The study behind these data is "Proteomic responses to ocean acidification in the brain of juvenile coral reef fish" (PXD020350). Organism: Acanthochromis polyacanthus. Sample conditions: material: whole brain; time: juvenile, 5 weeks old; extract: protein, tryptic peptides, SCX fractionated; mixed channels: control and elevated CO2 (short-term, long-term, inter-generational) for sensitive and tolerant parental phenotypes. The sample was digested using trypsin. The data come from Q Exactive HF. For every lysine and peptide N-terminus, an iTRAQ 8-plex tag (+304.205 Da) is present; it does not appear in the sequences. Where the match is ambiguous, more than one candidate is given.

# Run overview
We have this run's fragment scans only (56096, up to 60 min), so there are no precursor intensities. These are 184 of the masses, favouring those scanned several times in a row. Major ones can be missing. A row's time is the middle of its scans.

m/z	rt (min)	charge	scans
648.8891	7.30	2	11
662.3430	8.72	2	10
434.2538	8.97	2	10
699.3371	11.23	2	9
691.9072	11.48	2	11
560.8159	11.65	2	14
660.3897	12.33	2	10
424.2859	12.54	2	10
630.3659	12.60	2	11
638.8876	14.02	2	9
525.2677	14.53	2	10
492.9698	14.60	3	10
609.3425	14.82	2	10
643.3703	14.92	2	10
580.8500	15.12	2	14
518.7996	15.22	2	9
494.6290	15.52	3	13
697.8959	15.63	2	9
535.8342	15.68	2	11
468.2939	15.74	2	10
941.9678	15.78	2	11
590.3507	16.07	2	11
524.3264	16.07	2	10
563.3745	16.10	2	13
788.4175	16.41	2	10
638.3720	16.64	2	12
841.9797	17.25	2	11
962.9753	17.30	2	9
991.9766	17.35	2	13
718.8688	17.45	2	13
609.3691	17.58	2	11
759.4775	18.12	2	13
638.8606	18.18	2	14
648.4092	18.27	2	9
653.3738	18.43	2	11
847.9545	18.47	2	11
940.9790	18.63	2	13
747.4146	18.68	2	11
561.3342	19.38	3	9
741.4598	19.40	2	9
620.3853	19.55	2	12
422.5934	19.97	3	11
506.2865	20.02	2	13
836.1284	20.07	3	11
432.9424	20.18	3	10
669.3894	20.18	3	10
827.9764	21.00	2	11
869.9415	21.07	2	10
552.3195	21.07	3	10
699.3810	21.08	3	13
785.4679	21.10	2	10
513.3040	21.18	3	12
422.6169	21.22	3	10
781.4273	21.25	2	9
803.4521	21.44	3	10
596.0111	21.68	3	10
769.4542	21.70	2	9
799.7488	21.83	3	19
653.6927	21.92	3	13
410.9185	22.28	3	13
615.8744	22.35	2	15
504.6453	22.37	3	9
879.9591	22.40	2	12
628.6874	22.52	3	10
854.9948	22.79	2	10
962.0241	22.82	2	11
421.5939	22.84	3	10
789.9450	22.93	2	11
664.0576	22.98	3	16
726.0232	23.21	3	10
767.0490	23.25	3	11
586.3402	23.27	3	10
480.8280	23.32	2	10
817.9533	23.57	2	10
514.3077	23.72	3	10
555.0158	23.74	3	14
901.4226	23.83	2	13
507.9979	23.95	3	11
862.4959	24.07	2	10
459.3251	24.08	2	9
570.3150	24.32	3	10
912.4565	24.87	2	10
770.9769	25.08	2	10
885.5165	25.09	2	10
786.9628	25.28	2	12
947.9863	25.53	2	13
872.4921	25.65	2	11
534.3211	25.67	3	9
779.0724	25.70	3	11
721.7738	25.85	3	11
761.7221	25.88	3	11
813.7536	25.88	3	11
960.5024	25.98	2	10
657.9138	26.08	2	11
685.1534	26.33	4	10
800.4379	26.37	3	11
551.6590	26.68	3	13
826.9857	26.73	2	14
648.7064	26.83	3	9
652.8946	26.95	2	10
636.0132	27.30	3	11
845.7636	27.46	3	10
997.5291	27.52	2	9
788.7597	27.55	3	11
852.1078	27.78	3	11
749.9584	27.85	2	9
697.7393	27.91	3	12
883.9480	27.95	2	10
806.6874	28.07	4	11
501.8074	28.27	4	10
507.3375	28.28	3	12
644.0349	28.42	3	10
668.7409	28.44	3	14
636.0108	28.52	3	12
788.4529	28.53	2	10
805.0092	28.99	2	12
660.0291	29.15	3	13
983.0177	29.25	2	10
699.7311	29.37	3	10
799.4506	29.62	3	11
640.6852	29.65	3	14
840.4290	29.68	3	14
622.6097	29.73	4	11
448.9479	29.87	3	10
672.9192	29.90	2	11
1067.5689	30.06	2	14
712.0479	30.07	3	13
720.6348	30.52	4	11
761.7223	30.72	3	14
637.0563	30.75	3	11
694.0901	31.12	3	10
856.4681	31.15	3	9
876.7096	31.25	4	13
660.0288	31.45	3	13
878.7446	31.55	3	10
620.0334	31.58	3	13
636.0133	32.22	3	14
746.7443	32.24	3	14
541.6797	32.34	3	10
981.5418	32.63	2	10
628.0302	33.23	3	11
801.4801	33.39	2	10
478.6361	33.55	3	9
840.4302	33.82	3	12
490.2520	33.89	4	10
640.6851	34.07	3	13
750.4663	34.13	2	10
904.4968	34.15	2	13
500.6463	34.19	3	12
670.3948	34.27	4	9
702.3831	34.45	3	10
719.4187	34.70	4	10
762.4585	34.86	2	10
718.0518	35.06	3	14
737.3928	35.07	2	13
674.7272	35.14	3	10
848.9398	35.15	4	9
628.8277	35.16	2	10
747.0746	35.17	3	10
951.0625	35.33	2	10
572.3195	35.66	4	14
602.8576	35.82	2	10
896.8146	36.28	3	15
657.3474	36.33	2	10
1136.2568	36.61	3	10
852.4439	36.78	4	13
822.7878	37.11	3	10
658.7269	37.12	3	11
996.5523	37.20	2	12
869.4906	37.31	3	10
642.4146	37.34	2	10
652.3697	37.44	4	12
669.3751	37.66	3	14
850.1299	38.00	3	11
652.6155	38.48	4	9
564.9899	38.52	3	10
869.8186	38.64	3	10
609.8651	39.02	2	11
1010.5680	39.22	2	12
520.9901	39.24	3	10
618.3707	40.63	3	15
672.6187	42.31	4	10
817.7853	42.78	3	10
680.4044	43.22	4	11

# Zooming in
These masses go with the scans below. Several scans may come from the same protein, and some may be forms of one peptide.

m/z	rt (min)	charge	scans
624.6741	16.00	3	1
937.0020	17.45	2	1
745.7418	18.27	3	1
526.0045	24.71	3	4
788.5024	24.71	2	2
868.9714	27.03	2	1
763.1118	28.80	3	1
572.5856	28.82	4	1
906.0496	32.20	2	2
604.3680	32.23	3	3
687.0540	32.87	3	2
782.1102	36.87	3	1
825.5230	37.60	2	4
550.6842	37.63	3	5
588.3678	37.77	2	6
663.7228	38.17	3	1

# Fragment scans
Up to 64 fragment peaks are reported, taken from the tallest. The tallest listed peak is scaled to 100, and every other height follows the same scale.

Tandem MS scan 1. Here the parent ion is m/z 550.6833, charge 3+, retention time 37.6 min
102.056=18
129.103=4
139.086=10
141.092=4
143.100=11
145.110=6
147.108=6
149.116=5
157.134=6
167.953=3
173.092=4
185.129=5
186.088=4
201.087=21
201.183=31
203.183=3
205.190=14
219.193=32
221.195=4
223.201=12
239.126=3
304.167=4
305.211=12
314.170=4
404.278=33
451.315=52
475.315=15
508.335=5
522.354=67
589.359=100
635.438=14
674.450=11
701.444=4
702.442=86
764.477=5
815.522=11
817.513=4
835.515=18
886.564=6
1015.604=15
Top candidate: VANIIAELAK
Probability: 99%
Protein: Rap1 GTPase-GDP dissociation stimulator 1 (A0A3Q1G6N1)
Identified fragments:
102.056=18 Imm-E
129.103=4 none
139.086=10 none
141.092=4 none
143.100=11 none
145.110=6 none
147.108=6 none
149.116=5 none
157.134=6 int. IA-CO
167.953=3 none
173.092=4 int. AE-CO
185.129=5 int. IA
186.088=4 int. AN
201.087=21 int. AE
201.183=31 none
203.183=3 none
205.190=14 none
219.193=32 none
221.195=4 none
223.201=12 none
239.126=3 none
304.167=4 none
305.211=12 cleaved tag
314.170=4 int. IAE
404.278=33 b1
451.315=52 y1
475.315=15 b2
508.335=5 none
522.354=67 y2
589.359=100 b3
635.438=14 y3
674.450=11 a4
701.444=4 none
702.442=86 b4
764.477=5 y4
815.522=11 b5
817.513=4 y5-H2O
835.515=18 y5
886.564=6 b6
1015.604=15 b7

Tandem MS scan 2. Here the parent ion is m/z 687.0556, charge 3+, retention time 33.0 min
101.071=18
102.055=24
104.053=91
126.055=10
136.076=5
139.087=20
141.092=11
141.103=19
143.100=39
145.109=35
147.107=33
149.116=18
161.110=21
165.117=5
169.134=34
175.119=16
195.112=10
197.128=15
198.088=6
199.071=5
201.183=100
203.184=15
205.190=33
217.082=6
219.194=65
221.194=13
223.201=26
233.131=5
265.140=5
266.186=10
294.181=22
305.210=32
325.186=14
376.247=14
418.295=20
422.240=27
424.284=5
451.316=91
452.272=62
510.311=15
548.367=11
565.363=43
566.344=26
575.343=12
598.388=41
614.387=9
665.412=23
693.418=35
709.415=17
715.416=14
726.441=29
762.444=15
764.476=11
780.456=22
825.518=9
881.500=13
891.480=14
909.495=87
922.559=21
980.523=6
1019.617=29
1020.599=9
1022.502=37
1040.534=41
Top candidate: FLQSEMPPVQFK
Probability: 99%
Protein: Rap1 GTPase-GDP dissociation stimulator 1 (A0A3Q1G6N1)
Identified fragments:
101.071=18 Imm-Q
102.055=24 Imm-E
104.053=91 Imm-M
126.055=10 none
136.076=5 none
139.087=20 none
141.092=11 none
141.103=19 none
143.100=39 none
145.109=35 none
147.107=33 none
149.116=18 none
161.110=21 none
165.117=5 none
169.134=34 int. PV-CO
175.119=16 none
195.112=10 int. PP
197.128=15 int. PV
198.088=6 none
199.071=5 int. SE-H2O
201.183=100 none
203.184=15 none
205.190=33 none
217.082=6 int. SE
219.194=65 none
221.194=13 none
223.201=26 none
233.131=5 none
265.140=5 none
266.186=10 none
294.181=22 int. PPV
305.210=32 cleaved tag
325.186=14 int. PVQ
376.247=14 none
418.295=20 none
422.240=27 int. PPVQ
424.284=5 a1
451.316=91 y1
452.272=62 b1
510.311=15 y6²⁺
548.367=11 none
565.363=43 b2
566.344=26 none
575.343=12 none
598.388=41 y2
614.387=9 none
665.412=23 none
693.418=35 b3
709.415=17 y3-NH3
715.416=14 none
726.441=29 y3
762.444=15 b4-H2O
764.476=11 none
780.456=22 b4
825.518=9 y4
881.500=13 a5
891.480=14 b5-H2O
909.495=87 b5
922.559=21 y5
980.523=6 none
1019.617=29 y6
1020.599=9 none
1022.502=37 none
1040.534=41 b6

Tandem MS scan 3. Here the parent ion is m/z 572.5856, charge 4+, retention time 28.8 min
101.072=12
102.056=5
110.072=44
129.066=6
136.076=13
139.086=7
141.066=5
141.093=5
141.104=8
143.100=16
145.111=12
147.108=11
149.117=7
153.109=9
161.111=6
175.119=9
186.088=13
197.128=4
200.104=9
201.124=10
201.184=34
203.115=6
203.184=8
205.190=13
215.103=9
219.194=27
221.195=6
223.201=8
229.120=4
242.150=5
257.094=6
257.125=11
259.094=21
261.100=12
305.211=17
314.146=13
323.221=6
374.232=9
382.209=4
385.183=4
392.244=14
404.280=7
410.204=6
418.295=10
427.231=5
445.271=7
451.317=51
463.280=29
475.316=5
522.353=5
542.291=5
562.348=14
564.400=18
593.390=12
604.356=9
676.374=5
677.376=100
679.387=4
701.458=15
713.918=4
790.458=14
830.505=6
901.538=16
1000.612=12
Top candidate: SAVDLAGGAQIVAEHIK
Probability: 99%
Protein: Rap1 GTPase-GDP dissociation stimulator 1 (A0A3Q1G6N1)
Identified fragments:
101.072=12 Imm-Q
102.056=5 Imm-E
110.072=44 Imm-H
129.066=6 int. AG
136.076=13 none
139.086=7 none
141.066=5 none
141.093=5 none
141.104=8 none
143.100=16 none
145.111=12 none
147.108=11 none
149.117=7 none
153.109=9 none
161.111=6 none
175.119=9 none
186.088=13 int. AGG
197.128=4 none
200.104=9 int. AQ
201.124=10 int. DL-CO
201.184=34 none
203.115=6 none
203.184=8 none
205.190=13 none
215.103=9 int. VD
219.194=27 none
221.195=6 none
223.201=8 none
229.120=4 int. DL
242.150=5 int. QI
257.094=6 none
257.125=11 int. GAQ
259.094=21 none
261.100=12 none
305.211=17 cleaved tag
314.146=13 int. GGAQ
323.221=6 none
374.232=9 none
382.209=4 none
385.183=4 none
392.244=14 b1
404.280=7 none
410.204=6 none
418.295=10 none
427.231=5 none
445.271=7 b2-H2O
451.317=51 y1
463.280=29 b2
475.316=5 none
522.353=5 none
542.291=5 none
562.348=14 b3
564.400=18 y2
593.390=12 none
604.356=9 none
676.374=5 none
677.376=100 b4
679.387=4 none
701.458=15 y3
713.918=4 y11²⁺
790.458=14 b5
830.505=6 y4
901.538=16 y5
1000.612=12 y6

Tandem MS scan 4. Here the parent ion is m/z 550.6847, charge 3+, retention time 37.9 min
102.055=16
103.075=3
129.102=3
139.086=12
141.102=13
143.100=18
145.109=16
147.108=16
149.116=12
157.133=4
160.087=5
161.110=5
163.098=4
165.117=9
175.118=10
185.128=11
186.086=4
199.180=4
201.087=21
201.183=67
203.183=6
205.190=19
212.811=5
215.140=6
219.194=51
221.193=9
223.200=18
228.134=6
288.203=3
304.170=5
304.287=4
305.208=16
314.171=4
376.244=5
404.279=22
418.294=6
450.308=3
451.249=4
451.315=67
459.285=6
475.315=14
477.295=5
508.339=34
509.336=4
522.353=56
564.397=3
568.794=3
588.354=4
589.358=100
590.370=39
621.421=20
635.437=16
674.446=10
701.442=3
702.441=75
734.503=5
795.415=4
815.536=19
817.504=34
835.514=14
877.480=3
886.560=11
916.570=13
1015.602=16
The same precursor as scan 1 and at about the same time. Shared peaks include scan 1's b3, b4, b6, b7, y1, y2, y3 and y5.
Top candidate: VANIIAELAK
Probability: 99%
Protein: Rap1 GTPase-GDP dissociation stimulator 1 (A0A3Q1G6N1)
Identified fragments:
102.055=16 Imm-E
103.075=3 none
129.102=3 none
139.086=12 none
141.102=13 none
143.100=18 none
145.109=16 none
147.108=16 none
149.116=12 none
157.133=4 int. IA-CO
160.087=5 none
161.110=5 none
163.098=4 none
165.117=9 none
175.118=10 none
185.128=11 int. IA
186.086=4 int. AN
199.180=4 none
201.087=21 int. AE
201.183=67 none
203.183=6 none
205.190=19 none
212.811=5 none
215.140=6 none
219.194=51 none
221.193=9 none
223.200=18 none
228.134=6 int. NI
288.203=3 none
304.170=5 none
304.287=4 none
305.208=16 cleaved tag
314.171=4 int. IAE
376.244=5 none
404.279=22 b1
418.294=6 none
450.308=3 none
451.249=4 none
451.315=67 y1
459.285=6 none
475.315=14 b2
477.295=5 none
508.339=34 none
509.336=4 none
522.353=56 y2
564.397=3 none
568.794=3 none
588.354=4 none
589.358=100 b3
590.370=39 none
621.421=20 none
635.437=16 y3
674.446=10 a4
701.442=3 none
702.441=75 b4
734.503=5 none
795.415=4 none
815.536=19 none
817.504=34 y5-H2O
835.514=14 y5
877.480=3 none
886.560=11 b6
916.570=13 none
1015.602=16 b7

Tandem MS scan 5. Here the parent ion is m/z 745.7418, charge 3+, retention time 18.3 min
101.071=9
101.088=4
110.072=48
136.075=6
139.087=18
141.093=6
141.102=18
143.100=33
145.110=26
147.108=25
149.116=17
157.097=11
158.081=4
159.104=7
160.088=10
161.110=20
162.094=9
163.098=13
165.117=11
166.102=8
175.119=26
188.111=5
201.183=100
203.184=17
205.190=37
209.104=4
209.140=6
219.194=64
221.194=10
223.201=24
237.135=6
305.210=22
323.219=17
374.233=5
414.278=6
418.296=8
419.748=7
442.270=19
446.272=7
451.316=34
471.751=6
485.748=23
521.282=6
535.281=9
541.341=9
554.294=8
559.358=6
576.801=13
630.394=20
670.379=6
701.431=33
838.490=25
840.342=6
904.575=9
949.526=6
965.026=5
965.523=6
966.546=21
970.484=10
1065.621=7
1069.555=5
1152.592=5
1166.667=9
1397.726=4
Top candidate: HVEEGNVTVQHAALSALR
Probability: 99%
Protein: Rap1 GTPase-GDP dissociation stimulator 1 (A0A3Q1G6N1)
Identified fragments:
101.071=9 Imm-Q
101.088=4 none
110.072=48 Imm-H
136.075=6 none
139.087=18 none
141.093=6 none
141.102=18 none
143.100=33 none
145.110=26 none
147.108=25 none
149.116=17 none
157.097=11 none
158.081=4 none
159.104=7 none
160.088=10 none
161.110=20 none
162.094=9 none
163.098=13 none
165.117=11 none
166.102=8 none
175.119=26 y1
188.111=5 none
201.183=100 none
203.184=17 none
205.190=37 none
209.104=4 none
209.140=6 none
219.194=64 none
221.194=10 none
223.201=24 none
237.135=6 none
305.210=22 cleaved tag
323.219=17 none
374.233=5 none
414.278=6 a1
418.296=8 none
419.748=7 y8²⁺
442.270=19 b1
446.272=7 y4
451.316=34 none
471.751=6 none
485.748=23 b6²⁺
521.282=6 none
535.281=9 b7²⁺
541.341=9 b2
554.294=8 none
559.358=6 y5
576.801=13 b8-H2O²⁺
630.394=20 y6
670.379=6 b3
701.431=33 y7
838.490=25 y8
840.342=6 none
904.575=9 none
949.526=6 y9-NH3
965.026=5 none
965.523=6 none
966.546=21 y9
970.484=10 b6
1065.621=7 y10
1069.555=5 b7
1152.592=5 b8-H2O
1166.667=9 y11
1397.726=4 b10

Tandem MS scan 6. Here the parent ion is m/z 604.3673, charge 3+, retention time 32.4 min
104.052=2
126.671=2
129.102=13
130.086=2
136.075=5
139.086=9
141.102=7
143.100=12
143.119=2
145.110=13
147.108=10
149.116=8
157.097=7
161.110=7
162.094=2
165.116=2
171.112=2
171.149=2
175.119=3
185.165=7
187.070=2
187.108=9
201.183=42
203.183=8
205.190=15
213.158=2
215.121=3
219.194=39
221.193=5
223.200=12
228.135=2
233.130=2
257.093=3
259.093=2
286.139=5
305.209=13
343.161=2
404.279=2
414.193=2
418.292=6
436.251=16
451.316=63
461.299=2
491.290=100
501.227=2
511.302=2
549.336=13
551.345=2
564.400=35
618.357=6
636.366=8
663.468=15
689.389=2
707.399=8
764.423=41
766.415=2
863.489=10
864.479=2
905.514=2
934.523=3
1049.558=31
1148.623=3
Top candidate: MLSAGVADVVLK
Probability: 99%
Protein: Rap1 GTPase-GDP dissociation stimulator 1 (A0A3Q1G6N1)
Identified fragments:
104.052=2 Imm-M
126.671=2 none
129.102=13 none
130.086=2 none
136.075=5 none
139.086=9 none
141.102=7 none
143.100=12 none
143.119=2 none
145.110=13 none
147.108=10 none
149.116=8 none
157.097=7 none
161.110=7 none
162.094=2 none
165.116=2 none
171.112=2 none
171.149=2 none
175.119=3 none
185.165=7 none
187.070=2 none
187.108=9 none
201.183=42 none
203.183=8 none
205.190=15 none
213.158=2 none
215.121=3 none
219.194=39 none
221.193=5 none
223.200=12 none
228.135=2 int. AGV
233.130=2 none
257.093=3 none
259.093=2 none
286.139=5 int. VAD
305.209=13 cleaved tag
343.161=2 int. GVAD
404.279=2 none
414.193=2 none
418.292=6 none
436.251=16 b1
451.316=63 y1
461.299=2 none
491.290=100 none
501.227=2 none
511.302=2 none
549.336=13 b2
551.345=2 none
564.400=35 y2
618.357=6 b3-H2O
636.366=8 b3
663.468=15 y3
689.389=2 b4-H2O
707.399=8 b4
764.423=41 b5
766.415=2 none
863.489=10 b6
864.479=2 none
905.514=2 none
934.523=3 b7
1049.558=31 b8
1148.623=3 b9

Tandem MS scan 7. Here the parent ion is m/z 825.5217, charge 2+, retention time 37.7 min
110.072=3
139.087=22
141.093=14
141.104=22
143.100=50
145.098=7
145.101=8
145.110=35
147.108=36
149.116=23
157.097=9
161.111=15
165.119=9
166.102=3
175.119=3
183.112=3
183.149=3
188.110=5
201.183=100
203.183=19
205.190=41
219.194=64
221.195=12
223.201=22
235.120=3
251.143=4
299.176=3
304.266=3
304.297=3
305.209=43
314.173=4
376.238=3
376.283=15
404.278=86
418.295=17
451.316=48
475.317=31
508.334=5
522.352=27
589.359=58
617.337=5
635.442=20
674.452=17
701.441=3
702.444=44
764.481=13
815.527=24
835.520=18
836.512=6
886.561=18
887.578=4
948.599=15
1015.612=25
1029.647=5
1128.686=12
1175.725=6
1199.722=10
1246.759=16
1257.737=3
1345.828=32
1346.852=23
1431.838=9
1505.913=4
Same neutral mass as scan 1, at another charge and at about the same time. Recurring here: that scan's b5, b6, b7, y1, y2, y3, y4 and y5.
Top candidate: VANIIAELAK
Probability: 99%
Protein: Rap1 GTPase-GDP dissociation stimulator 1 (A0A3Q1G6N1)
Identified fragments:
110.072=3 none
139.087=22 none
141.093=14 none
141.104=22 none
143.100=50 none
145.098=7 none
145.101=8 none
145.110=35 none
147.108=36 none
149.116=23 none
157.097=9 none
161.111=15 none
165.119=9 none
166.102=3 none
175.119=3 none
183.112=3 none
183.149=3 none
188.110=5 none
201.183=100 none
203.183=19 none
205.190=41 none
219.194=64 none
221.195=12 none
223.201=22 none
235.120=3 none
251.143=4 none
299.176=3 none
304.266=3 none
304.297=3 none
305.209=43 cleaved tag
314.173=4 none
376.238=3 none
376.283=15 a1
404.278=86 b1
418.295=17 none
451.316=48 y1
475.317=31 b2
508.334=5 none
522.352=27 y2
589.359=58 b3
617.337=5 none
635.442=20 y3
674.452=17 a4
701.441=3 none
702.444=44 b4
764.481=13 y4
815.527=24 b5
835.520=18 y5
836.512=6 none
886.561=18 b6
887.578=4 none
948.599=15 y6
1015.612=25 b7
1029.647=5 none
1128.686=12 b8
1175.725=6 y8
1199.722=10 b9
1246.759=16 y9
1257.737=3 none
1345.828=32 none
1346.852=23 none
1431.838=9 none
1505.913=4 none

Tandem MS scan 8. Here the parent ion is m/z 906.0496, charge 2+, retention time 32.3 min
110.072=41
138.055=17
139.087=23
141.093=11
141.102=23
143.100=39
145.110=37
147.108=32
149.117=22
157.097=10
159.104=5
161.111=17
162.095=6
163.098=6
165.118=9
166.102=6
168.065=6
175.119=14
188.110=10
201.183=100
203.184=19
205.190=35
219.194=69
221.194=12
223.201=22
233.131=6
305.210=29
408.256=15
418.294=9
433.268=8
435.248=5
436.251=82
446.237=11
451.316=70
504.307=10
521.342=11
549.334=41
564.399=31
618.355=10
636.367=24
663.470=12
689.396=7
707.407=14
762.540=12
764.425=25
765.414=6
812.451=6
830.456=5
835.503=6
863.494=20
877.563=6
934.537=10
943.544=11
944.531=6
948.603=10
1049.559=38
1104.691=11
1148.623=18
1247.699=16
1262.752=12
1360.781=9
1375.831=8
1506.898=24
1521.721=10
Same neutral mass as scan 6, in a different charge state and at about the same time. Shared peaks include scan 6's b5, b6, b7, b8, b9, y1, y2 and y3.
Top candidate: MLSAGVADVVLK
Probability: 99%
Protein: Rap1 GTPase-GDP dissociation stimulator 1 (A0A3Q1G6N1)
Identified fragments:
110.072=41 none
138.055=17 none
139.087=23 none
141.093=11 none
141.102=23 none
143.100=39 none
145.110=37 none
147.108=32 none
149.117=22 none
157.097=10 int. GV
159.104=5 none
161.111=17 none
162.095=6 none
163.098=6 none
165.118=9 none
166.102=6 none
168.065=6 none
175.119=14 none
188.110=10 none
201.183=100 none
203.184=19 none
205.190=35 none
219.194=69 none
221.194=12 none
223.201=22 none
233.131=6 none
305.210=29 cleaved tag
408.256=15 a1
418.294=9 none
433.268=8 none
435.248=5 none
436.251=82 b1
446.237=11 none
451.316=70 y1
504.307=10 none
521.342=11 a2
549.334=41 b2
564.399=31 y2
618.355=10 b3-H2O
636.367=24 b3
663.470=12 y3
689.396=7 b4-H2O
707.407=14 b4
762.540=12 y4
764.425=25 b5
765.414=6 none
812.451=6 none
830.456=5 none
835.503=6 a6
863.494=20 b6
877.563=6 y5
934.537=10 b7
943.544=11 none
944.531=6 none
948.603=10 y6
1049.559=38 b8
1104.691=11 y8
1148.623=18 b9
1247.699=16 b10
1262.752=12 y10
1360.781=9 b11
1375.831=8 y11
1506.898=24 none
1521.721=10 none

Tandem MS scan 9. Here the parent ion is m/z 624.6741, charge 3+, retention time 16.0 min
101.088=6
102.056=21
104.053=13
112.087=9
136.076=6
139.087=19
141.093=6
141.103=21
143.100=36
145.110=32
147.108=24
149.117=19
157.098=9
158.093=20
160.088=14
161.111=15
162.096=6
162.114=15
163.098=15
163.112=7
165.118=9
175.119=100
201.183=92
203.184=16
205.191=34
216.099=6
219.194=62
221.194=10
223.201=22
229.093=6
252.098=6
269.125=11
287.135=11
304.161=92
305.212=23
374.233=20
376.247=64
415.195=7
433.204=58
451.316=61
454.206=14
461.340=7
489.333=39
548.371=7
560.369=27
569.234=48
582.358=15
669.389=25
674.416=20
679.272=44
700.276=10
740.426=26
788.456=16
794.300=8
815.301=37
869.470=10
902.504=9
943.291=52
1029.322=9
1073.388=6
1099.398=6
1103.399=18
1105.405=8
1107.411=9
Top candidate: ALANNNTEASMK
Probability: 99%
Protein: Rap1 GTPase-GDP dissociation stimulator 1 (A0A3Q1G6N1)
Identified fragments:
101.088=6 none
102.056=21 Imm-E
104.053=13 Imm-M
112.087=9 none
136.076=6 none
139.087=19 none
141.093=6 none
141.103=21 none
143.100=36 none
145.110=32 none
147.108=24 none
149.117=19 none
157.098=9 none
158.093=20 none
160.088=14 none
161.111=15 none
162.096=6 none
162.114=15 none
163.098=15 none
163.112=7 none
165.118=9 none
175.119=100 none
201.183=92 none
203.184=16 none
205.191=34 none
216.099=6 none
219.194=62 none
221.194=10 none
223.201=22 none
229.093=6 none
252.098=6 none
269.125=11 none
287.135=11 none
304.161=92 none
305.212=23 cleaved tag
374.233=20 none
376.247=64 b1
415.195=7 none
433.204=58 none
451.316=61 y1
454.206=14 none
461.340=7 a2
489.333=39 b2
548.371=7 none
560.369=27 b3
569.234=48 none
582.358=15 y2
669.389=25 y3
674.416=20 b4
679.272=44 none
700.276=10 none
740.426=26 y4
788.456=16 b5
794.300=8 none
815.301=37 none
869.470=10 y5
902.504=9 b6
943.291=52 none
1029.322=9 none
1073.388=6 none
1099.398=6 none
1103.399=18 none
1105.405=8 none
1107.411=9 none

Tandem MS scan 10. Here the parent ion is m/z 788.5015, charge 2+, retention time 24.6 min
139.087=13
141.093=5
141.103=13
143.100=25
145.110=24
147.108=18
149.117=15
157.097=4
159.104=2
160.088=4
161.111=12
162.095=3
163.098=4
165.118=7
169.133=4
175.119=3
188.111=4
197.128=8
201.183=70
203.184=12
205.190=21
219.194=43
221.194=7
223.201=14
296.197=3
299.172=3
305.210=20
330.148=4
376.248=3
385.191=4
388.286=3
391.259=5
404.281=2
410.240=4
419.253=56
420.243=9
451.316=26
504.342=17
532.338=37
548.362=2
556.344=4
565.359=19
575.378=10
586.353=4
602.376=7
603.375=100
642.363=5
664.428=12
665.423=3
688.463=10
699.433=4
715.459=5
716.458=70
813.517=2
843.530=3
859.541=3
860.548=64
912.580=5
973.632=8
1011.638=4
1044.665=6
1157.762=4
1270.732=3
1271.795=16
Top candidate: NLAIPVVNK
Probability: 99%
Protein: Rap1 GTPase-GDP dissociation stimulator 1 (A0A3Q1G6N1)
Identified fragments:
139.087=13 none
141.093=5 none
141.103=13 none
143.100=25 none
145.110=24 none
147.108=18 none
149.117=15 none
157.097=4 none
159.104=2 none
160.088=4 none
161.111=12 none
162.095=3 none
163.098=4 none
165.118=7 none
169.133=4 int. PV-CO
175.119=3 none
188.111=4 none
197.128=8 int. PV
201.183=70 none
203.184=12 none
205.190=21 none
219.194=43 none
221.194=7 none
223.201=14 none
296.197=3 int. PVV
299.172=3 none
305.210=20 cleaved tag
330.148=4 none
376.248=3 none
385.191=4 none
388.286=3 none
391.259=5 a1
404.281=2 none
410.240=4 int. PVVN
419.253=56 b1
420.243=9 none
451.316=26 y1
504.342=17 a2
532.338=37 b2
548.362=2 none
556.344=4 none
565.359=19 y2
575.378=10 a3
586.353=4 b3-NH3
602.376=7 none
603.375=100 b3
642.363=5 none
664.428=12 y3
665.423=3 none
688.463=10 a4
699.433=4 b4-NH3
715.459=5 none
716.458=70 b4
813.517=2 b5
843.530=3 none
859.541=3 none
860.548=64 y5
912.580=5 b6
973.632=8 y6
1011.638=4 b7
1044.665=6 y7
1157.762=4 y8
1270.732=3 none
1271.795=16 none

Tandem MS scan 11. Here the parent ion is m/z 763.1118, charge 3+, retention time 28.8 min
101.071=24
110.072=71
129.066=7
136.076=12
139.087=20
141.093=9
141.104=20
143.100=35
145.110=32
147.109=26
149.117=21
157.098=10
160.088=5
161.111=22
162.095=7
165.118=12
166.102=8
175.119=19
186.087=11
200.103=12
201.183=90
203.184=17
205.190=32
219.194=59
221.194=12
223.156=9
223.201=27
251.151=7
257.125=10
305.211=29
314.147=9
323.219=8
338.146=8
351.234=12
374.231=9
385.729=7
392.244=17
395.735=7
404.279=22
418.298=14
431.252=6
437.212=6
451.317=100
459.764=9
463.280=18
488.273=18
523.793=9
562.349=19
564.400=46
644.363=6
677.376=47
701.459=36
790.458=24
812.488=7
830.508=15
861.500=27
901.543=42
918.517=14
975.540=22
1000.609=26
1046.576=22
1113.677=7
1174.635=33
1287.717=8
The same neutral mass as scan 3, in a different charge state and at about the same time. The peaks in common include that scan's b4, b5, y1, y2, y3, y4, y5 and y6.
Top candidate: SAVDLAGGAQIVAEHIK
Probability: 99%
Protein: Rap1 GTPase-GDP dissociation stimulator 1 (A0A3Q1G6N1)
Identified fragments:
101.071=24 Imm-Q
110.072=71 Imm-H
129.066=7 int. AG
136.076=12 none
139.087=20 none
141.093=9 none
141.104=20 none
143.100=35 none
145.110=32 none
147.109=26 none
149.117=21 none
157.098=10 none
160.088=5 none
161.111=22 none
162.095=7 none
165.118=12 none
166.102=8 none
175.119=19 none
186.087=11 int. AGG
200.103=12 int. AQ
201.183=90 none
203.184=17 none
205.190=32 none
219.194=59 none
221.194=12 none
223.156=9 int. HI-CO
223.201=27 none
251.151=7 int. HI
257.125=10 int. GAQ
305.211=29 cleaved tag
314.147=9 int. GGAQ
323.219=8 none
338.146=8 int. AEH
351.234=12 y3²⁺
374.231=9 none
385.729=7 none
392.244=17 b1
395.735=7 none
404.279=22 none
418.298=14 none
431.252=6 none
437.212=6 int. VAEH
451.317=100 y1
459.764=9 none
463.280=18 b2
488.273=18 none
523.793=9 none
562.349=19 b3
564.400=46 y2
644.363=6 none
677.376=47 b4
701.459=36 y3
790.458=24 b5
812.488=7 y4-H2O
830.508=15 y4
861.500=27 b6
901.543=42 y5
918.517=14 b7
975.540=22 b8
1000.609=26 y6
1046.576=22 b9
1113.677=7 none
1174.635=33 b10
1287.717=8 b11

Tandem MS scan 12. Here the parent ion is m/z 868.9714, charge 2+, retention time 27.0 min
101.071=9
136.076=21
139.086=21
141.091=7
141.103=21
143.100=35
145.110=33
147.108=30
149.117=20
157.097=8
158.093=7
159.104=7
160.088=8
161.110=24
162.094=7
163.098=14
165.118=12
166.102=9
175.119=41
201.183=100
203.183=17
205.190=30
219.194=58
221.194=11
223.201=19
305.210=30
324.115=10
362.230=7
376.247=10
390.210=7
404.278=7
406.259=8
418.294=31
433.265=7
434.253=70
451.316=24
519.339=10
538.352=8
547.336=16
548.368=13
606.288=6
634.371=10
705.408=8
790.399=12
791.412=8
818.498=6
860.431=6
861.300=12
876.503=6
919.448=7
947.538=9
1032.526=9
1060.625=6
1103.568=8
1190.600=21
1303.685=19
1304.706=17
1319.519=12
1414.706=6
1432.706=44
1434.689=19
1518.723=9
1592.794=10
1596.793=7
Top candidate: EISALELASEQSR
Probability: 99%
Protein: SET binding factor 1 (A0A3Q1H1T7)
Identified fragments:
101.071=9 Imm-Q
136.076=21 none
139.086=21 none
141.091=7 none
141.103=21 none
143.100=35 none
145.110=33 none
147.108=30 none
149.117=20 none
157.097=8 none
158.093=7 y1-NH3
159.104=7 none
160.088=8 none
161.110=24 none
162.094=7 none
163.098=14 none
165.118=12 none
166.102=9 none
175.119=41 y1
201.183=100 none
203.183=17 none
205.190=30 none
219.194=58 none
221.194=11 none
223.201=19 none
305.210=30 cleaved tag
324.115=10 none
362.230=7 none
376.247=10 none
390.210=7 y3
404.278=7 none
406.259=8 a1
418.294=31 none
433.265=7 none
434.253=70 b1
451.316=24 none
519.339=10 a2
538.352=8 none
547.336=16 b2
548.368=13 none
606.288=6 y5
634.371=10 b3
705.408=8 b4
790.399=12 y7
791.412=8 none
818.498=6 b5
860.431=6 none
861.300=12 none
876.503=6 none
919.448=7 y8
947.538=9 b6
1032.526=9 y9
1060.625=6 b7
1103.568=8 y10
1190.600=21 y11
1303.685=19 y12
1304.706=17 none
1319.519=12 none
1414.706=6 none
1432.706=44 none
1434.689=19 none
1518.723=9 none
1592.794=10 none
1596.793=7 none

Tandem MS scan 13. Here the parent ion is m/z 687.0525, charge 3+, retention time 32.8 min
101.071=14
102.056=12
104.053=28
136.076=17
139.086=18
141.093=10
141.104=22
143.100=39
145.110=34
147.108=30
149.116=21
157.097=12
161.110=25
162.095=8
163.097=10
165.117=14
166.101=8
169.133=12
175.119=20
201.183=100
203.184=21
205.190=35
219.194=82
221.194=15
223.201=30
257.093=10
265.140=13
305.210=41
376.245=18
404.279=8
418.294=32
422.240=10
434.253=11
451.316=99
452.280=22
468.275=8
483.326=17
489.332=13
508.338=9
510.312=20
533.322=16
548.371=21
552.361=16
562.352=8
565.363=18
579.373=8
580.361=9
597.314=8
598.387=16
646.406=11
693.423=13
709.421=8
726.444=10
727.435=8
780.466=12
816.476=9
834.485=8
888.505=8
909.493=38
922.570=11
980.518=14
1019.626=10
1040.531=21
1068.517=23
Same precursor as scan 2 and at about the same time. The peaks in common include scan 2's b5, b6, y1, y2, y3, y5, y6 and y6²⁺.
Top candidate: FLQSEMPPVQFK
Probability: 99%
Protein: Rap1 GTPase-GDP dissociation stimulator 1 (A0A3Q1G6N1)
Identified fragments:
101.071=14 Imm-Q
102.056=12 Imm-E
104.053=28 Imm-M
136.076=17 none
139.086=18 none
141.093=10 none
141.104=22 none
143.100=39 none
145.110=34 none
147.108=30 none
149.116=21 none
157.097=12 none
161.110=25 none
162.095=8 none
163.097=10 none
165.117=14 none
166.101=8 none
169.133=12 none
175.119=20 none
201.183=100 none
203.184=21 none
205.190=35 none
219.194=82 none
221.194=15 none
223.201=30 none
257.093=10 none
265.140=13 none
305.210=41 cleaved tag
376.245=18 none
404.279=8 none
418.294=32 none
422.240=10 int. PPVQ
434.253=11 none
451.316=99 y1
452.280=22 b1
468.275=8 none
483.326=17 none
489.332=13 none
508.338=9 none
510.312=20 y6²⁺
533.322=16 none
548.371=21 none
552.361=16 none
562.352=8 none
565.363=18 b2
579.373=8 none
580.361=9 none
597.314=8 none
598.387=16 y2
646.406=11 none
693.423=13 b3
709.421=8 y3-NH3
726.444=10 y3
727.435=8 none
780.466=12 b4
816.476=9 none
834.485=8 none
888.505=8 none
909.493=38 b5
922.570=11 y5
980.518=14 none
1019.626=10 y6
1040.531=21 b6
1068.517=23 none

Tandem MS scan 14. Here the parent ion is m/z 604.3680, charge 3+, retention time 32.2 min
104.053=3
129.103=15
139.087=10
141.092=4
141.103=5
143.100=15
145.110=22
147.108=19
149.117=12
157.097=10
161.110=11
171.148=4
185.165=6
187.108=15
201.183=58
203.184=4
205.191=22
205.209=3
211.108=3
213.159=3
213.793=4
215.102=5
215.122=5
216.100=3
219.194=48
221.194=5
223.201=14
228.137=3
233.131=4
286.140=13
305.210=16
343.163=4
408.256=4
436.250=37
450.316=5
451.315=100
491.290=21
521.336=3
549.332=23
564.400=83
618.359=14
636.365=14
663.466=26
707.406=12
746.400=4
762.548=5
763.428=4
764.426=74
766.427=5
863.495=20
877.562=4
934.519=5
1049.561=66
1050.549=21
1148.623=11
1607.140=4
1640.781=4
Same precursor as scan 6 and at about the same time. Recurring here: that scan's b5, b6, b7, b8, b9, y1, y2 and y3.
Top candidate: MLSAGVADVVLK
Probability: 99%
Protein: Rap1 GTPase-GDP dissociation stimulator 1 (A0A3Q1G6N1)
Identified fragments:
104.053=3 Imm-M
129.103=15 int. GV-CO
139.087=10 none
141.092=4 none
141.103=5 none
143.100=15 none
145.110=22 none
147.108=19 none
149.117=12 none
157.097=10 int. GV
161.110=11 none
171.148=4 none
185.165=6 int. VL-CO
187.108=15 int. DV-CO
201.183=58 none
203.184=4 none
205.191=22 none
205.209=3 none
211.108=3 none
213.159=3 int. VL
213.793=4 none
215.102=5 int. DV
215.122=5 none
216.100=3 none
219.194=48 none
221.194=5 none
223.201=14 none
228.137=3 none
233.131=4 none
286.140=13 int. VAD
305.210=16 cleaved tag
343.163=4 none
408.256=4 a1
436.250=37 b1
450.316=5 none
451.315=100 y1
491.290=21 none
521.336=3 a2
549.332=23 b2
564.400=83 y2
618.359=14 b3-H2O
636.365=14 b3
663.466=26 y3
707.406=12 b4
746.400=4 none
762.548=5 y4
763.428=4 none
764.426=74 b5
766.427=5 none
863.495=20 b6
877.562=4 y5
934.519=5 b7
1049.561=66 b8
1050.549=21 none
1148.623=11 b9
1607.140=4 none
1640.781=4 none

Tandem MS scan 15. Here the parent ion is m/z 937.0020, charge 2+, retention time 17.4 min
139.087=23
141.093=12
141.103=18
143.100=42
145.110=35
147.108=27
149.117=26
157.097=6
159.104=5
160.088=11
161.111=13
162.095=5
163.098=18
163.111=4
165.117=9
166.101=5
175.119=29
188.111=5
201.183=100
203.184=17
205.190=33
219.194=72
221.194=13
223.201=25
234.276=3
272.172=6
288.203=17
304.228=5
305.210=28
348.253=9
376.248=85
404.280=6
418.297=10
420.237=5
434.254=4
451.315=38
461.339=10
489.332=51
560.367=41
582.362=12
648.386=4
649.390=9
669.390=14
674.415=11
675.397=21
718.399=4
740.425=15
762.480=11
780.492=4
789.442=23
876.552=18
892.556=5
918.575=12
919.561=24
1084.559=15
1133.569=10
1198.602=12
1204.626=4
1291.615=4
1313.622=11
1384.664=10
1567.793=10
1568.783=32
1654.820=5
Against scan 9, the neutral mass is about 0.99 Da heavier. Shared peaks include scan 9's b1, b2, b3, y1, y2, y3 and y4. Moved by the same mass: that scan's b4 to 675.397, b5 to 789.442.
Top candidate: ALAN(deam)NNTEASMK
Probability: 90%
Other contenders: ALANN(deam)NTEASMK (confidence 10%)
Same sequence; the site is what is uncertain.
Protein: Rap1 GTPase-GDP dissociation stimulator 1 (A0A3Q1G6N1)
Identified fragments, assuming the first:
139.087=23 none
141.093=12 none
141.103=18 none
143.100=42 none
145.110=35 none
147.108=27 none
149.117=26 none
157.097=6 none
159.104=5 none
160.088=11 none
161.111=13 none
162.095=5 none
163.098=18 none
163.111=4 none
165.117=9 none
166.101=5 none
175.119=29 none
188.111=5 none
201.183=100 none
203.184=17 none
205.190=33 none
219.194=72 none
221.194=13 none
223.201=25 none
234.276=3 none
272.172=6 none
288.203=17 none
304.228=5 none
305.210=28 cleaved tag
348.253=9 a1
376.248=85 b1
404.280=6 none
418.297=10 none
420.237=5 none
434.254=4 none
451.315=38 y1
461.339=10 a2
489.332=51 b2
560.367=41 b3
582.362=12 y2
648.386=4 none
649.390=9 none
669.390=14 y3
674.415=11 none
675.397=21 b4
718.399=4 none
740.425=15 y4
762.480=11 none
780.492=4 none
789.442=23 b5
876.552=18 none
892.556=5 none
918.575=12 none
919.561=24 none
1084.559=15 y7
1133.569=10 b8
1198.602=12 y8
1204.626=4 none
1291.615=4 none
1313.622=11 y9
1384.664=10 y10
1567.793=10 none
1568.783=32 none
1654.820=5 none

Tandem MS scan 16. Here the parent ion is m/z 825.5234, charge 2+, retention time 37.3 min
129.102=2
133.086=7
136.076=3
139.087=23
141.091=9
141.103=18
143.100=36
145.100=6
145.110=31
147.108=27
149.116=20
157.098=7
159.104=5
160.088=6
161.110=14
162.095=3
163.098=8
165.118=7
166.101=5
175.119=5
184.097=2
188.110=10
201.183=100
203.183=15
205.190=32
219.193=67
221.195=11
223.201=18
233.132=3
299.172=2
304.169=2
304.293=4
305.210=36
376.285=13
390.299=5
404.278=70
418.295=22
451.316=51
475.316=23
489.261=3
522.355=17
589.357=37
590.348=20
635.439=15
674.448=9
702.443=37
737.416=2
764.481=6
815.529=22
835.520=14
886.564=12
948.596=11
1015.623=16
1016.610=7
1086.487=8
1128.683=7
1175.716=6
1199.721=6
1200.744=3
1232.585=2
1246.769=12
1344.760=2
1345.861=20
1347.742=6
Same neutral mass as scan 4, at another charge. The peaks in common include scan 4's b3, b4, b6, b7, y1, y2, y3 and y5.
Top candidate: VANIIAELAK
Probability: 99%
Protein: Rap1 GTPase-GDP dissociation stimulator 1 (A0A3Q1G6N1)
Identified fragments:
129.102=2 none
133.086=7 none
136.076=3 none
139.087=23 none
141.091=9 none
141.103=18 none
143.100=36 none
145.100=6 none
145.110=31 none
147.108=27 none
149.116=20 none
157.098=7 none
159.104=5 none
160.088=6 none
161.110=14 none
162.095=3 none
163.098=8 none
165.118=7 none
166.101=5 none
175.119=5 none
184.097=2 none
188.110=10 none
201.183=100 none
203.183=15 none
205.190=32 none
219.193=67 none
221.195=11 none
223.201=18 none
233.132=3 none
299.172=2 int. ANI
304.169=2 none
304.293=4 none
305.210=36 cleaved tag
376.285=13 a1
390.299=5 none
404.278=70 b1
418.295=22 none
451.316=51 y1
475.316=23 b2
489.261=3 none
522.355=17 y2
589.357=37 b3
590.348=20 none
635.439=15 y3
674.448=9 a4
702.443=37 b4
737.416=2 none
764.481=6 y4
815.529=22 b5
835.520=14 y5
886.564=12 b6
948.596=11 y6
1015.623=16 b7
1016.610=7 none
1086.487=8 none
1128.683=7 b8
1175.716=6 y8
1199.721=6 b9
1200.744=3 none
1232.585=2 none
1246.769=12 y9
1344.760=2 none
1345.861=20 none
1347.742=6 none

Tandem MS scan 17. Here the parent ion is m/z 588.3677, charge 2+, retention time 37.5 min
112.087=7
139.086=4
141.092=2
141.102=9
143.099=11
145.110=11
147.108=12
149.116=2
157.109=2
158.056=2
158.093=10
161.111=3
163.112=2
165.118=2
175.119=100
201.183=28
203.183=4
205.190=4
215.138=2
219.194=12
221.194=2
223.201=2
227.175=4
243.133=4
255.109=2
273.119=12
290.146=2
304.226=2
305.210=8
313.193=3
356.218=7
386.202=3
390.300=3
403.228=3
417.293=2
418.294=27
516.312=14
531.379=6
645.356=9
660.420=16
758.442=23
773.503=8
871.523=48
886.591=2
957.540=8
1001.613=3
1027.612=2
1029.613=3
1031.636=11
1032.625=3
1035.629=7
Top candidate: LLELLDR
Probability: 90%
Other contenders: LIELIDR (confidence 5%)
The I/L forms fit the peaks equally well.
Protein: Rap1 GTPase-GDP dissociation stimulator 1 (A0A3Q1G6N1)
Identified fragments, assuming the first:
112.087=7 Imm-R-NH3
139.086=4 none
141.092=2 none
141.102=9 none
143.099=11 none
145.110=11 none
147.108=12 none
149.116=2 none
157.109=2 y1-H2O
158.056=2 none
158.093=10 y1-NH3
161.111=3 none
163.112=2 none
165.118=2 none
175.119=100 y1
201.183=28 none
203.183=4 none
205.190=4 none
215.138=2 int. LE-CO
219.194=12 none
221.194=2 none
223.201=2 none
227.175=4 int. LL
243.133=4 int. LE
255.109=2 none
273.119=12 y2-NH3
290.146=2 y2
304.226=2 none
305.210=8 cleaved tag
313.193=3 none
356.218=7 int. LEL
386.202=3 y3-NH3
390.300=3 a1
403.228=3 y3
417.293=2 none
418.294=27 b1
516.312=14 y4
531.379=6 b2
645.356=9 y5
660.420=16 b3
758.442=23 y6
773.503=8 b4
871.523=48 none
886.591=2 b5
957.540=8 none
1001.613=3 b6
1027.612=2 none
1029.613=3 none
1031.636=11 none
1032.625=3 none
1035.629=7 none

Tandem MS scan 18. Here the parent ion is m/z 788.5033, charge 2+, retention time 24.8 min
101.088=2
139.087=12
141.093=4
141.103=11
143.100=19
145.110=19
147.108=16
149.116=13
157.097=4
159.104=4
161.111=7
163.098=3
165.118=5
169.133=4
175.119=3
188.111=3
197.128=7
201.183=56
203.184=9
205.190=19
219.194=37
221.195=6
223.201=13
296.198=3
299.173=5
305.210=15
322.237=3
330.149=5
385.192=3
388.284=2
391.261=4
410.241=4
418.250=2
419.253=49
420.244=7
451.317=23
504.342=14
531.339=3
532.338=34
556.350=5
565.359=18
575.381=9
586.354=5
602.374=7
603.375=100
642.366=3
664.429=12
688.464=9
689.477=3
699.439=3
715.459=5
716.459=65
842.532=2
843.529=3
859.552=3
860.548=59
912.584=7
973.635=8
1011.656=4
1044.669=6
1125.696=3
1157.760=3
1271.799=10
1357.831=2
Same precursor as scan 10 and at about the same time. The peaks in common include scan 10's b7, y1, y2, y3, y5, y6, y7 and y8.
Top candidate: NLAIPVVNK
Probability: 99%
Protein: Rap1 GTPase-GDP dissociation stimulator 1 (A0A3Q1G6N1)
Identified fragments:
101.088=2 none
139.087=12 none
141.093=4 none
141.103=11 none
143.100=19 none
145.110=19 none
147.108=16 none
149.116=13 none
157.097=4 none
159.104=4 none
161.111=7 none
163.098=3 none
165.118=5 none
169.133=4 int. PV-CO
175.119=3 none
188.111=3 none
197.128=7 int. PV
201.183=56 none
203.184=9 none
205.190=19 none
219.194=37 none
221.195=6 none
223.201=13 none
296.198=3 int. PVV
299.173=5 none
305.210=15 cleaved tag
322.237=3 none
330.149=5 none
385.192=3 none
388.284=2 none
391.261=4 a1
410.241=4 int. PVVN
418.250=2 none
419.253=49 b1
420.244=7 none
451.317=23 y1
504.342=14 a2
531.339=3 none
532.338=34 b2
556.350=5 none
565.359=18 y2
575.381=9 a3
586.354=5 b3-NH3
602.374=7 none
603.375=100 b3
642.366=3 none
664.429=12 y3
688.464=9 a4
689.477=3 none
699.439=3 b4-NH3
715.459=5 none
716.459=65 b4
842.532=2 none
843.529=3 y5-NH3
859.552=3 none
860.548=59 y5
912.584=7 b6
973.635=8 y6
1011.656=4 b7
1044.669=6 y7
1125.696=3 b8
1157.760=3 y8
1271.799=10 none
1357.831=2 none

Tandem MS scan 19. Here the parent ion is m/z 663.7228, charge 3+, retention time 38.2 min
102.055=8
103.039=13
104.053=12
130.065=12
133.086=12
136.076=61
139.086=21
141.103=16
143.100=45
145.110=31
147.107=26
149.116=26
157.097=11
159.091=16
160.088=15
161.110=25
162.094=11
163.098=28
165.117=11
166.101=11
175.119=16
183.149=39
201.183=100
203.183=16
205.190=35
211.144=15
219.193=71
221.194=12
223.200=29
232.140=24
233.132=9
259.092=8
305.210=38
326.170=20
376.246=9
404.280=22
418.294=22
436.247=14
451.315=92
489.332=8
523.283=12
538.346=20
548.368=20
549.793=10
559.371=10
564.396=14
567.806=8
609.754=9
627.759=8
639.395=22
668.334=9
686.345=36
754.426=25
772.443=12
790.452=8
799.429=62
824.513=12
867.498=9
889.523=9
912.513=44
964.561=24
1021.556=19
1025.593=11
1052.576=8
Top candidate: MSYLLLPLDTSK
Probability: 99%
Protein: SET binding factor 1 (A0A3Q1H1T7)
Identified fragments:
102.055=8 none
103.039=13 none
104.053=12 Imm-M
130.065=12 none
133.086=12 none
136.076=61 Imm-Y
139.086=21 none
141.103=16 none
143.100=45 none
145.110=31 none
147.107=26 none
149.116=26 none
157.097=11 none
159.091=16 none
160.088=15 none
161.110=25 none
162.094=11 none
163.098=28 none
165.117=11 none
166.101=11 none
175.119=16 none
183.149=39 none
201.183=100 none
203.183=16 none
205.190=35 none
211.144=15 none
219.193=71 none
221.194=12 none
223.200=29 none
232.140=24 none
233.132=9 none
259.092=8 none
305.210=38 cleaved tag
326.170=20 int. PLD
376.246=9 none
404.280=22 none
418.294=22 none
436.247=14 b1
451.315=92 y1
489.332=8 none
523.283=12 b2
538.346=20 y2
548.368=20 none
549.793=10 none
559.371=10 none
564.396=14 none
567.806=8 none
609.754=9 none
627.759=8 none
639.395=22 y3
668.334=9 b3-H2O
686.345=36 b3
754.426=25 y4
772.443=12 none
790.452=8 none
799.429=62 b4
824.513=12 none
867.498=9 y5
889.523=9 none
912.513=44 b5
964.561=24 y6
1021.556=19 none
1025.593=11 b6
1052.576=8 none

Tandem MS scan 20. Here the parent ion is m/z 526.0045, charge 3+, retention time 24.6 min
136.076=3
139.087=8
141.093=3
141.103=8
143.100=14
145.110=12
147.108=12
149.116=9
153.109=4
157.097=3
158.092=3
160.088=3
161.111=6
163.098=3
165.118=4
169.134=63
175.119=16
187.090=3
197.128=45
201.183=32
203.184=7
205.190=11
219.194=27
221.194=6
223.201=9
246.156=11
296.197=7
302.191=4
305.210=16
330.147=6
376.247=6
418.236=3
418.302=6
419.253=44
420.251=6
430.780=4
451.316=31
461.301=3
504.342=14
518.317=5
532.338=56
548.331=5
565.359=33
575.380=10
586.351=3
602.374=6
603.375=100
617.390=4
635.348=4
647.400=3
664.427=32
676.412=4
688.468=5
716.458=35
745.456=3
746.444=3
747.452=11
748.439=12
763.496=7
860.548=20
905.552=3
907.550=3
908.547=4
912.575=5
Same neutral mass as scan 18, at another charge and at about the same time. Shared peaks include that scan's b2, b3, b4, b6, y1, y2, y3 and y5.
Top candidate: NLAIPVVNK
Probability: 99%
Protein: Rap1 GTPase-GDP dissociation stimulator 1 (A0A3Q1G6N1)
Identified fragments:
136.076=3 none
139.087=8 none
141.093=3 none
141.103=8 none
143.100=14 none
145.110=12 none
147.108=12 none
149.116=9 none
153.109=4 none
157.097=3 none
158.092=3 none
160.088=3 none
161.111=6 none
163.098=3 none
165.118=4 none
169.134=63 int. PV-CO
175.119=16 none
187.090=3 none
197.128=45 int. PV
201.183=32 none
203.184=7 none
205.190=11 none
219.194=27 none
221.194=6 none
223.201=9 none
246.156=11 none
296.197=7 int. PVV
302.191=4 none
305.210=16 cleaved tag
330.147=6 none
376.247=6 none
418.236=3 none
418.302=6 none
419.253=44 b1
420.251=6 none
430.780=4 y5²⁺
451.316=31 y1
461.301=3 none
504.342=14 a2
518.317=5 none
532.338=56 b2
548.331=5 y2-NH3
565.359=33 y2
575.380=10 a3
586.351=3 b3-NH3
602.374=6 none
603.375=100 b3
617.390=4 none
635.348=4 none
647.400=3 y3-NH3
664.427=32 y3
676.412=4 none
688.468=5 a4
716.458=35 b4
745.456=3 none
746.444=3 none
747.452=11 none
748.439=12 none
763.496=7 y4
860.548=20 y5
905.552=3 none
907.550=3 none
908.547=4 none
912.575=5 b6

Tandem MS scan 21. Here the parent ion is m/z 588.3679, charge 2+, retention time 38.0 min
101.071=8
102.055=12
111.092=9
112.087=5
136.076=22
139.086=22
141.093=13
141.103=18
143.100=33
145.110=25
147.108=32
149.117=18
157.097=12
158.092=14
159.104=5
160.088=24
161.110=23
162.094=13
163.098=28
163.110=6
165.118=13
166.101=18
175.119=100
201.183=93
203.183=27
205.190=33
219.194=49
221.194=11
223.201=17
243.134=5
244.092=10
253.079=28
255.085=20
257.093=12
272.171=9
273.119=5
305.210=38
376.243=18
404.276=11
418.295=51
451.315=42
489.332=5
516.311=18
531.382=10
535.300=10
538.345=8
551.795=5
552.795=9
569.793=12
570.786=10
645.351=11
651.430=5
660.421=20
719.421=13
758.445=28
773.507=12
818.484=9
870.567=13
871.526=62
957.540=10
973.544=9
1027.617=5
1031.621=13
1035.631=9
The same precursor as scan 17. The peaks in common include that scan's b1, b2, b3, b4, y1, y4, y5 and y6.
Top candidate: LLELLDR
Probability: 90%
Other contenders: LIELIDR (confidence 5%)
The I/L forms fit the peaks equally well.
Protein: Rap1 GTPase-GDP dissociation stimulator 1 (A0A3Q1G6N1)
Identified fragments, assuming the first:
101.071=8 none
102.055=12 Imm-E
111.092=9 none
112.087=5 Imm-R-NH3
136.076=22 none
139.086=22 none
141.093=13 none
141.103=18 none
143.100=33 none
145.110=25 none
147.108=32 none
149.117=18 none
157.097=12 none
158.092=14 y1-NH3
159.104=5 none
160.088=24 none
161.110=23 none
162.094=13 none
163.098=28 none
163.110=6 none
165.118=13 none
166.101=18 none
175.119=100 y1
201.183=93 none
203.183=27 none
205.190=33 none
219.194=49 none
221.194=11 none
223.201=17 none
243.134=5 none
244.092=10 none
253.079=28 none
255.085=20 none
257.093=12 none
272.171=9 none
273.119=5 y2-NH3
305.210=38 cleaved tag
376.243=18 none
404.276=11 none
418.295=51 b1
451.315=42 none
489.332=5 none
516.311=18 y4
531.382=10 b2
535.300=10 none
538.345=8 none
551.795=5 none
552.795=9 none
569.793=12 none
570.786=10 none
645.351=11 y5
651.430=5 none
660.421=20 b3
719.421=13 none
758.445=28 y6
773.507=12 b4
818.484=9 none
870.567=13 none
871.526=62 none
957.540=10 none
973.544=9 none
1027.617=5 none
1031.621=13 none
1035.631=9 none

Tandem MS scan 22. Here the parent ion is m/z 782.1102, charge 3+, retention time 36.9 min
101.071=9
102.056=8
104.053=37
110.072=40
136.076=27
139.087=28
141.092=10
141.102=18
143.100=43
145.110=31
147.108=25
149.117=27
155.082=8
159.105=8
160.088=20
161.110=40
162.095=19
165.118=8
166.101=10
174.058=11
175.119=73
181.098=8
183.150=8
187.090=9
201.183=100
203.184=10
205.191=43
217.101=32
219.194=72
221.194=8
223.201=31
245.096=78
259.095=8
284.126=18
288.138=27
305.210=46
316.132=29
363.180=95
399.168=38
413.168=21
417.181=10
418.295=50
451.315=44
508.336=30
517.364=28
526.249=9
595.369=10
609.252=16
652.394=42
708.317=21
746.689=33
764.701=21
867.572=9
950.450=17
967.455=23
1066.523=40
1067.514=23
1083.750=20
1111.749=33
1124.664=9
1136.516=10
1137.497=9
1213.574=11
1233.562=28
Top candidate: LLRPTLLPGEELVMDGMR
Probability: 90%
Protein: SET binding factor 1 (A0A3Q1H1T7)
Identified fragments:
101.071=9 none
102.056=8 Imm-E
104.053=37 Imm-M
110.072=40 none
136.076=27 none
139.087=28 none
141.092=10 none
141.102=18 none
143.100=43 none
145.110=31 none
147.108=25 none
149.117=27 none
155.082=8 none
159.105=8 none
160.088=20 none
161.110=40 none
162.095=19 none
165.118=8 none
166.101=10 none
174.058=11 none
175.119=73 y1
181.098=8 none
183.150=8 none
187.090=9 none
201.183=100 none
203.184=10 none
205.191=43 none
217.101=32 none
219.194=72 none
221.194=8 none
223.201=31 none
245.096=78 none
259.095=8 none
284.126=18 int. PGE
288.138=27 none
305.210=46 none
316.132=29 none
363.180=95 y3
399.168=38 none
413.168=21 int. PGEE
417.181=10 none
418.295=50 b1
451.315=44 none
508.336=30 none
517.364=28 none
526.249=9 int. PGEEL
595.369=10 none
609.252=16 y5
652.394=42 none
708.317=21 y6
746.689=33 none
764.701=21 none
867.572=9 b5-H2O
950.450=17 y8
967.455=23 none
1066.523=40 none
1067.514=23 none
1083.750=20 a7
1111.749=33 b7
1124.664=9 none
1136.516=10 y10
1137.497=9 none
1213.574=11 none
1233.562=28 y11

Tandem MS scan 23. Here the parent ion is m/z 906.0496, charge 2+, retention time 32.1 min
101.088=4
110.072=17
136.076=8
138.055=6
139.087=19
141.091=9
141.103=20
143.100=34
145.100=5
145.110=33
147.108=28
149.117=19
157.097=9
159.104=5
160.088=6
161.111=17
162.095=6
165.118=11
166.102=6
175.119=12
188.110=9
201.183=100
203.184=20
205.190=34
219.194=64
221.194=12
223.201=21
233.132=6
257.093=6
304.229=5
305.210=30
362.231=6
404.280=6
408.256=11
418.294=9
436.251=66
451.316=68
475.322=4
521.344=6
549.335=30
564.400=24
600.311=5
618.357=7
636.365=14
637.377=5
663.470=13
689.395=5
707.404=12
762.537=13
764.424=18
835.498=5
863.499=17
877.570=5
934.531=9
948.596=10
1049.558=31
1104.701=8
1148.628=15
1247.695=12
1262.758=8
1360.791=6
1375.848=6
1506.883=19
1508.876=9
The same precursor as scan 8 and at about the same time. Recurring here: that scan's y2, y3, y4, y5, y6, y8, y10 and y11.
Top candidate: MLSAGVADVVLK
Probability: 99%
Protein: Rap1 GTPase-GDP dissociation stimulator 1 (A0A3Q1G6N1)
Identified fragments:
101.088=4 none
110.072=17 none
136.076=8 none
138.055=6 none
139.087=19 none
141.091=9 none
141.103=20 none
143.100=34 none
145.100=5 none
145.110=33 none
147.108=28 none
149.117=19 none
157.097=9 none
159.104=5 none
160.088=6 none
161.111=17 none
162.095=6 none
165.118=11 none
166.102=6 none
175.119=12 none
188.110=9 none
201.183=100 none
203.184=20 none
205.190=34 none
219.194=64 none
221.194=12 none
223.201=21 none
233.132=6 none
257.093=6 none
304.229=5 none
305.210=30 cleaved tag
362.231=6 none
404.280=6 none
408.256=11 a1
418.294=9 none
436.251=66 b1
451.316=68 y1
475.322=4 none
521.344=6 a2
549.335=30 b2
564.400=24 y2
600.311=5 none
618.357=7 b3-H2O
636.365=14 b3
637.377=5 none
663.470=13 y3
689.395=5 b4-H2O
707.404=12 b4
762.537=13 y4
764.424=18 b5
835.498=5 a6
863.499=17 b6
877.570=5 y5
934.531=9 b7
948.596=10 y6
1049.558=31 b8
1104.701=8 y8
1148.628=15 b9
1247.695=12 b10
1262.758=8 y10
1360.791=6 b11
1375.848=6 y11
1506.883=19 none
1508.876=9 none

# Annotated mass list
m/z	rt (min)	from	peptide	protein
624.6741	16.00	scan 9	ALANNNTEASMK	Rap1 GTPase-GDP dissociation stimulator 1 (A0A3Q1G6N1)
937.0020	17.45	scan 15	ALAN(deam)NNTEASMK (site uncertain)	Rap1 GTPase-GDP dissociation stimulator 1 (A0A3Q1G6N1)
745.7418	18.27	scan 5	HVEEGNVTVQHAALSALR	Rap1 GTPase-GDP dissociation stimulator 1 (A0A3Q1G6N1)
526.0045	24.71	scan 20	NLAIPVVNK	Rap1 GTPase-GDP dissociation stimulator 1 (A0A3Q1G6N1)
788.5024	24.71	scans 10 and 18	NLAIPVVNK	Rap1 GTPase-GDP dissociation stimulator 1 (A0A3Q1G6N1)
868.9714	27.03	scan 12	EISALELASEQSR	SET binding factor 1 (A0A3Q1H1T7)
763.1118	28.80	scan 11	SAVDLAGGAQIVAEHIK	Rap1 GTPase-GDP dissociation stimulator 1 (A0A3Q1G6N1)
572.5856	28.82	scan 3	SAVDLAGGAQIVAEHIK	Rap1 GTPase-GDP dissociation stimulator 1 (A0A3Q1G6N1)
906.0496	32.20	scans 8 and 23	MLSAGVADVVLK	Rap1 GTPase-GDP dissociation stimulator 1 (A0A3Q1G6N1)
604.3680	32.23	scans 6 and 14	MLSAGVADVVLK	Rap1 GTPase-GDP dissociation stimulator 1 (A0A3Q1G6N1)
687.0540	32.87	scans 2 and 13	FLQSEMPPVQFK	Rap1 GTPase-GDP dissociation stimulator 1 (A0A3Q1G6N1)
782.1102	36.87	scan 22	LLRPTLLPGEELVMDGMR	SET binding factor 1 (A0A3Q1H1T7)
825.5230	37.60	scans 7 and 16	VANIIAELAK	Rap1 GTPase-GDP dissociation stimulator 1 (A0A3Q1G6N1)
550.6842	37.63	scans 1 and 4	VANIIAELAK	Rap1 GTPase-GDP dissociation stimulator 1 (A0A3Q1G6N1)
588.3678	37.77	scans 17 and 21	LLELLDR	Rap1 GTPase-GDP dissociation stimulator 1 (A0A3Q1G6N1)
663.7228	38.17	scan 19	MSYLLLPLDTSK	SET binding factor 1 (A0A3Q1H1T7)

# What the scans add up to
- Scans 1, 2, 3, 4, 5, 6, 7, 8, 9, 10, 11, 13, 14, 15, 16, 17, 18, 20, 21 and 23: 8 peptides of Rap1 GTPase-GDP dissociation stimulator 1 (A0A3Q1G6N1). These scans cover residues 33-44, 68-77, 125-141, 362-395 and 398-421 of its 607 residues.
- Scans 12, 19 and 22: 3 peptides of SET binding factor 1 (A0A3Q1H1T7). These scans cover residues 722-734, 766-777 and 885-902 of its 1956 residues.